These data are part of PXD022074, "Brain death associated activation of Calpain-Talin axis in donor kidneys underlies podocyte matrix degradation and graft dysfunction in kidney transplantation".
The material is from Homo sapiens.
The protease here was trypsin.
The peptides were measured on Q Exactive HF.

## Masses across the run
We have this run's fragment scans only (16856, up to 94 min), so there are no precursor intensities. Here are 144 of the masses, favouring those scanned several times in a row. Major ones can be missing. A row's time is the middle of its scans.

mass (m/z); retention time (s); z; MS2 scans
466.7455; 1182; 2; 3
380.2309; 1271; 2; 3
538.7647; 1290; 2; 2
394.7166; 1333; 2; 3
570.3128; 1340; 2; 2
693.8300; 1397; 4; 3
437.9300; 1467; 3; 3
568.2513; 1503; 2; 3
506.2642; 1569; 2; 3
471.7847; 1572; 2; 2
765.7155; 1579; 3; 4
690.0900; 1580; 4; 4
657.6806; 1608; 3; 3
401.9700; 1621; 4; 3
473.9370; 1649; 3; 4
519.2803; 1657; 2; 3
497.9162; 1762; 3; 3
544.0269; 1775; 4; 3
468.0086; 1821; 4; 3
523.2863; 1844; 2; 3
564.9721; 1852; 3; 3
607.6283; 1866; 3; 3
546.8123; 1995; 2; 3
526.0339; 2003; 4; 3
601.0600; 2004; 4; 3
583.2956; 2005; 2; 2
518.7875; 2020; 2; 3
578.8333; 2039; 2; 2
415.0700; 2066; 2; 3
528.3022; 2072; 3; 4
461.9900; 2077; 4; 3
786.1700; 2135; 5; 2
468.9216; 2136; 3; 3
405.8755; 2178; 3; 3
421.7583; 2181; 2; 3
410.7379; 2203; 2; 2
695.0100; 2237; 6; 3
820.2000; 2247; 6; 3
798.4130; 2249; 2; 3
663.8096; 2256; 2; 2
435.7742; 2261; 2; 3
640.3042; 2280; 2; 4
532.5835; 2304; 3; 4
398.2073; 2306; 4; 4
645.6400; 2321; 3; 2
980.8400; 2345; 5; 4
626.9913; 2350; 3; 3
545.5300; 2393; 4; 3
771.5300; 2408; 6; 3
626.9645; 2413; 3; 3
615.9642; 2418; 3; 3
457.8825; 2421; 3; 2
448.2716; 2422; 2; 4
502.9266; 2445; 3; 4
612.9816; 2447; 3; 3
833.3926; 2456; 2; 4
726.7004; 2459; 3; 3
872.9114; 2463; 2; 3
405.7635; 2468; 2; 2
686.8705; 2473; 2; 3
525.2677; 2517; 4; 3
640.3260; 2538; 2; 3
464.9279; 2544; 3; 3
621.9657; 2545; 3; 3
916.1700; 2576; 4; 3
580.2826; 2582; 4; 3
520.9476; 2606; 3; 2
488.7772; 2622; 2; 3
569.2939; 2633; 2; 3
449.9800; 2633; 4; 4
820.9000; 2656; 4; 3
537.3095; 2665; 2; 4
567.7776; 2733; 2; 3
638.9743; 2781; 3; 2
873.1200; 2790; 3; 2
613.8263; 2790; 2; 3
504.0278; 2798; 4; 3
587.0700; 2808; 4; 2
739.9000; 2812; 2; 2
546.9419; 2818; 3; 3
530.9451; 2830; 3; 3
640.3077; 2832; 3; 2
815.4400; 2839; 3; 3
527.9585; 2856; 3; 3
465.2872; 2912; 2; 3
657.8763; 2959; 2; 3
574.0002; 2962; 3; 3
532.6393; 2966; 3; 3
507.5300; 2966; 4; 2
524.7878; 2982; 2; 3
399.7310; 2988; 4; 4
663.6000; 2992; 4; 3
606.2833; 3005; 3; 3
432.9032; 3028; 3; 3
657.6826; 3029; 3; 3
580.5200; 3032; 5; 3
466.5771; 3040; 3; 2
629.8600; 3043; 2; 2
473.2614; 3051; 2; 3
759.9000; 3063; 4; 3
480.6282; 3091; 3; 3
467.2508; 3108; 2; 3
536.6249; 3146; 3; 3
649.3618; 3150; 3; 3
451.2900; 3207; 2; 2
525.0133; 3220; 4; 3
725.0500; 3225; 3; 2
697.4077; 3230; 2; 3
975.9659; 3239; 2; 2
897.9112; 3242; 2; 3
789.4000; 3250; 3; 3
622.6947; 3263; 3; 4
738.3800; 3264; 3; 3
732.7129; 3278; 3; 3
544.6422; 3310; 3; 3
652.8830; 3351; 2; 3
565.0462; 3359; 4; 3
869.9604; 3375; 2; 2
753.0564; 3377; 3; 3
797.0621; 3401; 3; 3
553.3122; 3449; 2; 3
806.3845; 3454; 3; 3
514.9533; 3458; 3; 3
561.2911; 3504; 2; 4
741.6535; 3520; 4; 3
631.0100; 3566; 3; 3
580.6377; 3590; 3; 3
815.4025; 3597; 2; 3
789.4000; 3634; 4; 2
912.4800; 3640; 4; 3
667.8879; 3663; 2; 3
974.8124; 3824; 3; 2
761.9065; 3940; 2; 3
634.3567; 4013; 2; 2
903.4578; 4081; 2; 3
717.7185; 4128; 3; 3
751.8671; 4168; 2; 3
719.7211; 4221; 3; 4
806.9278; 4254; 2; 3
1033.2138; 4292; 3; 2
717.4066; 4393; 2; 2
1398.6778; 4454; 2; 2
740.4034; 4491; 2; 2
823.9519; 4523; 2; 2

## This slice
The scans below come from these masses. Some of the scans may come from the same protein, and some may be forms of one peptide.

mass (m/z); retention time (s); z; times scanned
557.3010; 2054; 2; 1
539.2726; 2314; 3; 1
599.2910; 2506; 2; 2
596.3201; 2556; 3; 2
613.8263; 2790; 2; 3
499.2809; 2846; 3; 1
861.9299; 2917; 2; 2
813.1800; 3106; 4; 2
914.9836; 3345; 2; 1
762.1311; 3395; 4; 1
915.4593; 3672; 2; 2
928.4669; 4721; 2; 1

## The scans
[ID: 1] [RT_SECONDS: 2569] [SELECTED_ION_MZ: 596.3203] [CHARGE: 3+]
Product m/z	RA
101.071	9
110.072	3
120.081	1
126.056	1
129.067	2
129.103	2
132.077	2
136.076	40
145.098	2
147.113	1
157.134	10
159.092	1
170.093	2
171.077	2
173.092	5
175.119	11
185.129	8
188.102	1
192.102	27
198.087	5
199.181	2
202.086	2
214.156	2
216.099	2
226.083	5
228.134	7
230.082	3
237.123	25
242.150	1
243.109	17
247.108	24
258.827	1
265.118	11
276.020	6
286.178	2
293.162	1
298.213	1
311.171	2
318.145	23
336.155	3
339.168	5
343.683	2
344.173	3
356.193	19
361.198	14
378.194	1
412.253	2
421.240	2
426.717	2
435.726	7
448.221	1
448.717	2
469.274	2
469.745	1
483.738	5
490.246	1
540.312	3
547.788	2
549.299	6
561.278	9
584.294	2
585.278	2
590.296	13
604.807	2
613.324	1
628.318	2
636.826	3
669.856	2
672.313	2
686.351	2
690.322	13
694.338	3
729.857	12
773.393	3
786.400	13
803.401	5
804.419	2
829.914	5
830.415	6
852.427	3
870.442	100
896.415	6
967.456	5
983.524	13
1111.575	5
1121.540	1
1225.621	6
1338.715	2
Rank 1: YTAILNQIPSHSSSIR
Conf.: confident
Protein: Collagen alpha-1(XIV) chain (COL14A1, Q05707)
Fragment ions: 175.119 y1+ +R | 549.299 y5+ | 686.351 y6+ +H | 343.683 y6++ | 773.393 y7+ +S | 870.442 y8+ +P | 435.726 y8++ | 983.524 y9+ +I | 1111.575 y10+ +Q | 1225.621 y11+ +N | 613.324 y11++ | 1338.715 y12+ +L | 669.856 y12++ | 265.118 b2+ +YT | 336.155 b3+ +A | 804.419 b7+ | 378.194 y7-H2O++ | 852.427 y8-H2O+ | 426.717 y8-H2O++ | 547.788 y10-NH3++ | 604.807 y11-NH3++ | 247.108 b2-H2O+ | 318.145 b3-H2O+ | 237.123 a2+ | 145.098 int TA-CO | 157.134 int AI-CO | 173.092 int TA | 185.129 int AI | 214.156 int QI-CO | 228.134 int LN | 242.150 int QI | 243.109 int NQ | 286.178 int TAI | 298.213 int AIL | 356.193 int LNQ | 412.253 int AILN | 469.274 int ILNQ | 101.071 immonium Q | 110.072 immonium H | 136.076 immonium Y

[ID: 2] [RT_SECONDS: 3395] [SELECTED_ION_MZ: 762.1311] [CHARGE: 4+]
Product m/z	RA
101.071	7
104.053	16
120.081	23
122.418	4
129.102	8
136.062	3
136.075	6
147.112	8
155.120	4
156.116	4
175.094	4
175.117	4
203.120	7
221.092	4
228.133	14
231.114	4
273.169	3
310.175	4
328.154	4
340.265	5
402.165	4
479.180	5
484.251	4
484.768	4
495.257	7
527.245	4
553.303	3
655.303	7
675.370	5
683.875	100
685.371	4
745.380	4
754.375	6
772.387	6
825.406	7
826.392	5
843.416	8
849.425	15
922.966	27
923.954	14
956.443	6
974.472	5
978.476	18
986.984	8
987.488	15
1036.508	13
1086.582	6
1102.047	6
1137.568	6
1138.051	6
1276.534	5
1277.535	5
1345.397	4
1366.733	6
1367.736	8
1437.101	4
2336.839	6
Rank 1: IGTDGTQVAMVQFTDDPRTEFKLNAYK
Conf.: fairly confident
Protein: Collagen alpha-1(XIV) chain (COL14A1, Q05707)
Fragment ions: 147.112 y1+ +K | 310.175 y2+ +Y | 495.257 y4+ +NA | 1366.733 y11+ | 683.875 y11++ | 849.425 y14++ +TDD | 922.966 y15++ +F | 986.984 y16++ +Q | 1036.508 y17++ +V | 1102.047 y18++ +M | 1137.568 y19++ +A | 772.387 b8+ | 843.416 b9+ +A | 974.472 b10+ +M | 129.102 y1-H2O+ | 675.370 y11-NH3++ | 978.476 y16-NH3++ | 527.245 b6-H2O+ | 655.303 b7-H2O+ | 754.375 b8-H2O+ | 825.406 b9-H2O+ | 826.392 b9-NH3+ | 956.443 b10-H2O+ | 203.120 int MV-CO | 228.133 int QV | 231.114 int MV | 479.180 int FTDD | 484.251 int PRTE | 101.071 immonium Q | 104.053 immonium M | 120.081 immonium F | 136.075 immonium Y | 987.488 y16++ iso1 | 1367.736 y11+ iso1

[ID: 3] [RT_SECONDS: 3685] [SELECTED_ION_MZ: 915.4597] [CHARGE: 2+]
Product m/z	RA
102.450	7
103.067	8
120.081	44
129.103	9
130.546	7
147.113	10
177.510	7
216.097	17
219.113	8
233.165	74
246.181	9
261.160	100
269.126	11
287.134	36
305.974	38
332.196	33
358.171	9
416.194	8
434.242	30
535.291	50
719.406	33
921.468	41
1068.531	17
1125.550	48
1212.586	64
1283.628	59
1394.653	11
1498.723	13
Rank 1: IFASQASGFSDALTGMVK
Conf.: confident
Protein: Collagen alpha-1(XIV) chain (COL14A1, Q05707)
Fragment ions: 147.113 y1+ +K | 246.181 y2+ +V | 434.242 y4+ +GM | 535.291 y5+ +T | 719.406 y7+ +AL | 921.468 y9+ +SD | 1068.531 y10+ +F | 1125.550 y11+ +G | 1212.586 y12+ +S | 1283.628 y13+ +A | 1498.723 y15+ +SQ | 261.160 b2+ +IF | 332.196 b3+ +A | 129.103 y1-H2O+ | 1394.653 y14-NH3+ | 233.165 a2+ | 216.097 int SQ | 219.113 int FA | 269.126 int ASQ-H2O | 287.134 int ASQ | 358.171 int ASQA | 120.081 immonium F

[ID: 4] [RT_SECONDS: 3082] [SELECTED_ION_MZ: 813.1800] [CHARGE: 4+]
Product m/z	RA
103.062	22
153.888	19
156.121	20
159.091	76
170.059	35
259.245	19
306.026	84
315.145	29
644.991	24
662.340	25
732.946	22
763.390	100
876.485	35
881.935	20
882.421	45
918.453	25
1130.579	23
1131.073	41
Rank 1: VEEQDREIKASAHAITGPPTELITSEVTAR via the M+1 peak
Conf.: tentative
Protein: Collagen alpha-1(XIV) chain (COL14A1, Q05707), if the peptide is right
Fragment ions: 662.340 y6+ | 763.390 y7+ +T | 876.485 y8+ +I | 918.453 b17++ | 644.991 b18+++ +P | 1130.579 b21++ +PTE | 1131.073 b21++ iso1

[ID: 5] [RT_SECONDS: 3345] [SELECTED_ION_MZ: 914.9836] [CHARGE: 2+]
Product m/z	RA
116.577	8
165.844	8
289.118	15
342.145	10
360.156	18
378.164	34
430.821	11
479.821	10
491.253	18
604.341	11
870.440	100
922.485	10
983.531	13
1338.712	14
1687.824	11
Rank 1: (+42.01)-YTAILNQIPSHSSSIR
Conf.: tentative
Protein: Collagen alpha-1(XIV) chain (COL14A1, Q05707), if the peptide is right
Fragment ions: 870.440 y8+ | 983.531 y9+ +I | 1338.712 y12+ +LNQ | 378.164 b3+ +(+42.01)-YTA | 491.253 b4+ +I | 604.341 b5+ +L | 289.118 b2-H2O+ | 360.156 b3-H2O+

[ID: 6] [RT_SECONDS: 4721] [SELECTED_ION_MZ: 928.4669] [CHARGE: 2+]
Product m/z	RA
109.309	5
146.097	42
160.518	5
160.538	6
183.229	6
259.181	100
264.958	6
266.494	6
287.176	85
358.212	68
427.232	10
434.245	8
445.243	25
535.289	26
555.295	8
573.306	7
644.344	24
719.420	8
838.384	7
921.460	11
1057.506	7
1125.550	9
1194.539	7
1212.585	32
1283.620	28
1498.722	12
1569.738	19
Compared with scan 3, this peptide measures about 26.01 Da heavier. The peaks in common include scan 3's y4+, y5+, y7+, y9+, y11+, y12+, y13+ and y15+. Moved by the same mass: that scan's b2+ to 287.176, b3+ to 358.212.
Rank 1: (+26.02)-IFASQASGFSDALTGMVK
Conf.: fairly confident
Protein: Collagen alpha-1(XIV) chain (COL14A1, Q05707)
Fragment ions: 434.245 y4+ | 535.289 y5+ +T | 719.420 y7+ +AL | 921.460 y9+ +SD | 1125.550 y11+ +GF | 1212.585 y12+ +S | 1283.620 y13+ +A | 1498.722 y15+ +SQ | 1569.738 y16+ +A | 287.176 b2+ +(+26.02)-IF | 358.212 b3+ +A | 445.243 b4+ +S | 573.306 b5+ +Q | 644.344 b6+ +A | 427.232 b4-H2O+ | 555.295 b5-H2O+ | 259.181 a2+

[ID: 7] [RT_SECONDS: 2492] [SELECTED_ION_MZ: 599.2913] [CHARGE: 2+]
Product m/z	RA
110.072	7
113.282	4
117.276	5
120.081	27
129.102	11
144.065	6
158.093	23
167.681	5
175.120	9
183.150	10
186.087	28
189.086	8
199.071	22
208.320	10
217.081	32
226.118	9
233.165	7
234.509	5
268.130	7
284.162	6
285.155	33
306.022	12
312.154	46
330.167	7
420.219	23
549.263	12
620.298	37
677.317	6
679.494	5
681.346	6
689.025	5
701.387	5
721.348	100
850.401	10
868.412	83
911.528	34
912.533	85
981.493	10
Rank 1: DTLFTAESGTR
Conf.: confident
Protein: Collagen alpha-1(XIV) chain (COL14A1, Q05707)
Fragment ions: 175.120 y1+ +R | 420.219 y4+ +SGT | 549.263 y5+ +E | 620.298 y6+ +A | 721.348 y7+ +T | 868.412 y8+ +F | 981.493 y9+ +L | 217.081 b2+ +DT | 330.167 b3+ +L | 158.093 y1-NH3+ | 850.401 y8-H2O+ | 199.071 b2-H2O+ | 312.154 b3-H2O+ | 189.086 a2+ | 120.081 immonium F

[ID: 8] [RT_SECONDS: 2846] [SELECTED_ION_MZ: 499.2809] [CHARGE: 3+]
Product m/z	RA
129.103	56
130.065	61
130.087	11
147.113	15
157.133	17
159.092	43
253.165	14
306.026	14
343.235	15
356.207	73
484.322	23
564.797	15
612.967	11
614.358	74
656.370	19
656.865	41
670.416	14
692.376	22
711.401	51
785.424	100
Rank 1: LRITWDPPSSPVK
Conf.: confident
Protein: Collagen alpha-1(XIV) chain (COL14A1, Q05707)
Fragment ions: 147.113 y1+ +K | 343.235 y3+ +PV | 614.358 y6+ +PSS | 711.401 y7+ +P | 356.207 y7++ | 484.322 b4+ | 670.416 b5+ +W | 785.424 b6+ +D | 129.103 y1-H2O+ | 130.087 y1-NH3+ | 253.165 b2-NH3+ | 159.092 immonium W

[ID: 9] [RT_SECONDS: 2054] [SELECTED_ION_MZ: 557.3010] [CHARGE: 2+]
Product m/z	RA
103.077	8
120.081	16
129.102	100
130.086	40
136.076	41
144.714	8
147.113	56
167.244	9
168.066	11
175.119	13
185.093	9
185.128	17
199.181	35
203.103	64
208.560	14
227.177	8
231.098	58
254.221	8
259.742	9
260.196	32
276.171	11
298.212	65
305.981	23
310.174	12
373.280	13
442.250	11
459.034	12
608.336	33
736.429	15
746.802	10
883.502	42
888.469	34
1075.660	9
Rank 1: TEFKLNAYK
Conf.: confident
Protein: Collagen alpha-1(XIV) chain (COL14A1, Q05707)
Fragment ions: 147.113 y1+ +K | 310.174 y2+ +Y | 608.336 y5+ +LNA | 736.429 y6+ +K | 883.502 y7+ +F | 442.250 y7++ | 231.098 b2+ +TE | 129.102 y1-H2O+ | 130.086 y1-NH3+ | 203.103 a2+ | 276.171 int FK | 120.081 immonium F | 136.076 immonium Y

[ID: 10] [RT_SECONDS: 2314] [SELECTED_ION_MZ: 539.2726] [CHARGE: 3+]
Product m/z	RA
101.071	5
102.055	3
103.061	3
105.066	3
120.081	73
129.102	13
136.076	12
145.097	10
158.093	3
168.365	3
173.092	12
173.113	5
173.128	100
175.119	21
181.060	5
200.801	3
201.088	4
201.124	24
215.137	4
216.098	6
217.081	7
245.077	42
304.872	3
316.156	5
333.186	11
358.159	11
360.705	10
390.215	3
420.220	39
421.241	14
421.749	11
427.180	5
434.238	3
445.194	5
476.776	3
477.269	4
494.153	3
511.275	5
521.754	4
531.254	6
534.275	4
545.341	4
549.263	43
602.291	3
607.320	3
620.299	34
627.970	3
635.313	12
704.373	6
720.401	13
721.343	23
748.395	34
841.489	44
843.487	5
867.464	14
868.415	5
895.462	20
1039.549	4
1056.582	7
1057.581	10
Compared with scan 7, this peptide measures about 418.23 Da heavier. The peaks in common include scan 7's y1+, y4+, y5+, y6+, y7+ and y8+. Moved by the same mass: that scan's b2+ to 635.313 (b5+ here), b3+ to 748.395 (b6+ here).
Rank 1: YVRDTLFTAESGTR
Conf.: confident
Protein: Collagen alpha-1(XIV) chain (COL14A1, Q05707)
Fragment ions: 175.119 y1+ +R | 333.186 y3+ +GT | 420.220 y4+ +S | 549.263 y5+ +E | 620.299 y6+ +A | 721.343 y7+ +T | 868.415 y8+ +F | 534.275 b4+ | 635.313 b5+ +T | 748.395 b6+ +L | 895.462 b7+ +F | 158.093 y1-NH3+ | 316.156 y3-NH3+ | 531.254 y5-H2O+ | 602.291 y6-H2O+ | 607.320 a5+ | 720.401 a6+ | 145.097 int TA-CO | 173.092 int TA | 201.088 int AE | 215.137 int TL | 217.081 int DT | 102.055 immonium E | 120.081 immonium F | 136.076 immonium Y

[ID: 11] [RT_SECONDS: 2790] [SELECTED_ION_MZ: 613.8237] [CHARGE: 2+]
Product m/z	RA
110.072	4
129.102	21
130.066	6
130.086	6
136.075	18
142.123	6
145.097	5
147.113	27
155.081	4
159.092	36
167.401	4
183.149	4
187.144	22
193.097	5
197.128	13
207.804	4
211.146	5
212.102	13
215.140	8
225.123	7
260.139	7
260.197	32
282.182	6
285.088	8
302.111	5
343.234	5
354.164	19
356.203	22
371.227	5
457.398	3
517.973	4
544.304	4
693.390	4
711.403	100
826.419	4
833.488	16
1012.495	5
Relative to scan 8, the neutral mass is about 269.19 Da lighter. Recurring here: scan 8's y1+, y3+, y7+ and y7++. Moved by the same mass: that scan's b4+ to 215.140 (b2+ here).
Rank 1: ITWDPPSSPVK
Conf.: confident
Protein: Collagen alpha-1(XIV) chain (COL14A1, Q05707)
Fragment ions: 147.113 y1+ +K | 343.234 y3+ +PV | 711.403 y7+ | 356.203 y7++ | 826.419 y8+ +D | 1012.495 y9+ +W | 215.140 b2+ +IT | 129.102 y1-H2O+ | 130.086 y1-NH3+ | 693.390 y7-H2O+ | 197.128 b2-H2O+ | 187.144 a2+ | 302.111 int WD | 159.092 immonium W

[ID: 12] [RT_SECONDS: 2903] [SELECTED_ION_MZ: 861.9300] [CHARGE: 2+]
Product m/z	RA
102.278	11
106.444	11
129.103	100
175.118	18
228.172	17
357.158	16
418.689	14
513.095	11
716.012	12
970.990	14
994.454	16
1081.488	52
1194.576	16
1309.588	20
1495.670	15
Rank 1: VKWDISDSDVQQFR
Conf.: fairly confident
Protein: Collagen alpha-1(XIV) chain (COL14A1, Q05707)
Fragment ions: 175.118 y1+ +R | 994.454 y8+ | 1081.488 y9+ +S | 1194.576 y10+ +I | 1309.588 y11+ +D | 1495.670 y12+ +W | 228.172 b2+ +VK

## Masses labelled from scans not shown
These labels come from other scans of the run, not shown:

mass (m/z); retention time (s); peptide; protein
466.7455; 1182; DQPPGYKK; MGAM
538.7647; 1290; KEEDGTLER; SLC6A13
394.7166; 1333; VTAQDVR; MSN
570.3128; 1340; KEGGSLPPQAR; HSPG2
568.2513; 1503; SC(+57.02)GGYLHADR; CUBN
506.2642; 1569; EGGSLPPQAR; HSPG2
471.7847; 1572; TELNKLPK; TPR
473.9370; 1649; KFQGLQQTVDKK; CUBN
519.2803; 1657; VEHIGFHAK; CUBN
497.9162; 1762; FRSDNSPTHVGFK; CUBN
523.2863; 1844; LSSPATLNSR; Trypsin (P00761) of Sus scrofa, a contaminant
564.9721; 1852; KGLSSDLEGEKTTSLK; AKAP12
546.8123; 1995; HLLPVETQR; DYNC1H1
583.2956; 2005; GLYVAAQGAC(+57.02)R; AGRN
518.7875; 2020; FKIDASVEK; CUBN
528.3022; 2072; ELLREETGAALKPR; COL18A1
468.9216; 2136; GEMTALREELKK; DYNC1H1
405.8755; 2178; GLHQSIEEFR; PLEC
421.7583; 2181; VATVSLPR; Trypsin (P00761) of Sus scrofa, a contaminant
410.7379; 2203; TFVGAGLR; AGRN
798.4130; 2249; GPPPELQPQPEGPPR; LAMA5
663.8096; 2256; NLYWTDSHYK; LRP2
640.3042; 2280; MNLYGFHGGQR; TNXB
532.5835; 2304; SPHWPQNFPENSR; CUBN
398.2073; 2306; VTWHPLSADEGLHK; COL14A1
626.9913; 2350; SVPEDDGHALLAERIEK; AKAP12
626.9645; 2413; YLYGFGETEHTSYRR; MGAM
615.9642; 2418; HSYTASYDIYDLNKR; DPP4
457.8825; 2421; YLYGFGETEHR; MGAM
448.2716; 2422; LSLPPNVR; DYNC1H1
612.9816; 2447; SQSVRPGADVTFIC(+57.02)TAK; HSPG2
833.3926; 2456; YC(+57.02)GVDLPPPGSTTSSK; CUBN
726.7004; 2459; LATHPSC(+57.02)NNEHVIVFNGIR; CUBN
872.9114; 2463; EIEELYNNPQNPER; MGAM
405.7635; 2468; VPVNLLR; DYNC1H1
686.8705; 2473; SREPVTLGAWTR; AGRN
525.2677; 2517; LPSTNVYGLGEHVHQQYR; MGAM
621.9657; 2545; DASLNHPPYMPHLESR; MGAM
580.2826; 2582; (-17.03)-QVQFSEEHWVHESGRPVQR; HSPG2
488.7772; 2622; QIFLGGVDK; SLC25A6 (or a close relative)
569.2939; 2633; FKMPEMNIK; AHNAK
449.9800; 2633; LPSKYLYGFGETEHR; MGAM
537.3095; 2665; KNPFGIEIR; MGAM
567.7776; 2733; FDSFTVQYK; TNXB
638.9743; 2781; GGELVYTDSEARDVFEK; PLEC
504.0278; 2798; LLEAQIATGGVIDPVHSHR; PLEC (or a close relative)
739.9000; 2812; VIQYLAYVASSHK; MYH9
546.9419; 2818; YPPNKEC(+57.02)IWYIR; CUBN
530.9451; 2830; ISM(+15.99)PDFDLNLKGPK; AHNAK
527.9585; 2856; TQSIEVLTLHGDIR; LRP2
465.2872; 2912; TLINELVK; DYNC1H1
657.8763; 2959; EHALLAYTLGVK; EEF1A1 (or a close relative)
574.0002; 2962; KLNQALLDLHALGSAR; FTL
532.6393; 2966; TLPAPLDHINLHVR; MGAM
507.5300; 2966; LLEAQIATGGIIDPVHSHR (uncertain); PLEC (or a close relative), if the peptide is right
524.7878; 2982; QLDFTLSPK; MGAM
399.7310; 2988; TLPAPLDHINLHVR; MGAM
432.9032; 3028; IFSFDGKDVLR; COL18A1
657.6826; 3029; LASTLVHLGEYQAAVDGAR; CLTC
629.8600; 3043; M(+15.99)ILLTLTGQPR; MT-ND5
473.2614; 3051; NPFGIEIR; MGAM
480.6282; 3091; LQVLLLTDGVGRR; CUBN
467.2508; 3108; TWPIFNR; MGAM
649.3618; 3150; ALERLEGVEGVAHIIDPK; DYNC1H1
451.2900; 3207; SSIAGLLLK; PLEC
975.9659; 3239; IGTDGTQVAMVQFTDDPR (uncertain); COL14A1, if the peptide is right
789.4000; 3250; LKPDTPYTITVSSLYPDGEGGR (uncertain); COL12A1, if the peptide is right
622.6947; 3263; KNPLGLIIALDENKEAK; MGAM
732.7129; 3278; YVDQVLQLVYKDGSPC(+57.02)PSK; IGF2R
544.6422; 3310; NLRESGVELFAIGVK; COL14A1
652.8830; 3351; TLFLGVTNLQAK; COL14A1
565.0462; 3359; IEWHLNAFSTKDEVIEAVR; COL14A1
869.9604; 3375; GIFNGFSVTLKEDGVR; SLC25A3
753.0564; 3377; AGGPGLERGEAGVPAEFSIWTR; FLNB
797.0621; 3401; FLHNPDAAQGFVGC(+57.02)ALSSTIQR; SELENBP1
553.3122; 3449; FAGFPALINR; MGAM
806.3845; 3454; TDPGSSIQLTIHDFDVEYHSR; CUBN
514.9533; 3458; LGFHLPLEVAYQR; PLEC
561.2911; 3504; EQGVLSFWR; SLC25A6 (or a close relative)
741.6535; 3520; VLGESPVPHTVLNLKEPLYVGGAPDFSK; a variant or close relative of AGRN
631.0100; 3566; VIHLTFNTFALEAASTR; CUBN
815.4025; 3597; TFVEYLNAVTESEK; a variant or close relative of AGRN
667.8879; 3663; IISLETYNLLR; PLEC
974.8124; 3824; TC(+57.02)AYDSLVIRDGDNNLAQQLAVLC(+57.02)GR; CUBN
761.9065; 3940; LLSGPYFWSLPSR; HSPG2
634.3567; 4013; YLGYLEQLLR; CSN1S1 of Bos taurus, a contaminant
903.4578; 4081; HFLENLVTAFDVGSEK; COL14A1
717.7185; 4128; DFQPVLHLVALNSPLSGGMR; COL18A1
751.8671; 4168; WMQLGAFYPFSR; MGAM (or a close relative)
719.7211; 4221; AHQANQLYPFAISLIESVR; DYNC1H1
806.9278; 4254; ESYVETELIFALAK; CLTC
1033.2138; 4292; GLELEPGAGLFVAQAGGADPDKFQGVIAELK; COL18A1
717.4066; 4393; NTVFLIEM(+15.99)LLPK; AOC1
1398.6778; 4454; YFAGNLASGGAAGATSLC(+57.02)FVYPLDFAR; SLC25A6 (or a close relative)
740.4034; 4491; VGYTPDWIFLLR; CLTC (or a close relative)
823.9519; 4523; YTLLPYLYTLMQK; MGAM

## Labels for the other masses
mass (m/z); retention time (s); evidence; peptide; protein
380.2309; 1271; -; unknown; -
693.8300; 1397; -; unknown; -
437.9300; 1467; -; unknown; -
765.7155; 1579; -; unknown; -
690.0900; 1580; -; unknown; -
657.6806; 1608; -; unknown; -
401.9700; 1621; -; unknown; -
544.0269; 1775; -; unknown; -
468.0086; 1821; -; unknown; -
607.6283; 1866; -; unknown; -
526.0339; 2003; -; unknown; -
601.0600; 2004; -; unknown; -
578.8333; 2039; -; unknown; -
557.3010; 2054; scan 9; TEFKLNAYK; COL14A1
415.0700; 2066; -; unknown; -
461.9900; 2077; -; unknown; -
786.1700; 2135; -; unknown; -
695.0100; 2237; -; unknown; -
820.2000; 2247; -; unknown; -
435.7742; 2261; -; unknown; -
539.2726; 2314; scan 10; YVRDTLFTAESGTR; COL14A1
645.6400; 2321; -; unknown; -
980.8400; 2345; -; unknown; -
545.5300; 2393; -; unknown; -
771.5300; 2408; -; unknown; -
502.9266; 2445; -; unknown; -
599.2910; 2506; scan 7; DTLFTAESGTR; COL14A1
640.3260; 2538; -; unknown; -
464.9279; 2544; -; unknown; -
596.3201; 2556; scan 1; YTAILNQIPSHSSSIR; COL14A1
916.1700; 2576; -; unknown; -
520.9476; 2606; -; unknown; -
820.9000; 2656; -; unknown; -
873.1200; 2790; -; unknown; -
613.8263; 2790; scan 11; ITWDPPSSPVK; COL14A1
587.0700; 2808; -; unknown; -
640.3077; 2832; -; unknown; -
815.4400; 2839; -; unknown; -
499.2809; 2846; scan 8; LRITWDPPSSPVK; COL14A1
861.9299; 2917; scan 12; VKWDISDSDVQQFR; COL14A1
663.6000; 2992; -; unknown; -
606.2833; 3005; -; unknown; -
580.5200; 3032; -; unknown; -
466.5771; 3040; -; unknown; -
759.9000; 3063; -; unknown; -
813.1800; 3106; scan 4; VEEQDREIKASAHAITGPPTELITSEVTAR via the M+1 peak (uncertain); COL14A1, if the peptide is right
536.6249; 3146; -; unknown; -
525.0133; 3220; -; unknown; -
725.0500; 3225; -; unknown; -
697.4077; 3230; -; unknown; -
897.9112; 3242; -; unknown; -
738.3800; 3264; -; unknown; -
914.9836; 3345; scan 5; (+42.01)-YTAILNQIPSHSSSIR (only a guess); COL14A1, if the peptide is right
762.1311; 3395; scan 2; IGTDGTQVAMVQFTDDPRTEFKLNAYK; COL14A1
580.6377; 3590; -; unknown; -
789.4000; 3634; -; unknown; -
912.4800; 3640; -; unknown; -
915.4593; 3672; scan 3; IFASQASGFSDALTGMVK; COL14A1
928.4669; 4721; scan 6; (+26.02)-IFASQASGFSDALTGMVK; COL14A1

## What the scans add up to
- Scans 1, 2, 3, 6, 7, 8, 9, 10, 11 and 12: 9 peptides of Collagen alpha-1(XIV) chain (COL14A1, Q05707). These scans cover residues 753-766, 845-857, 899-916, 1065-1091, 1118-1131 and 1635-1650 of its 1796 residues. Scans 4 and 5 may belong here too.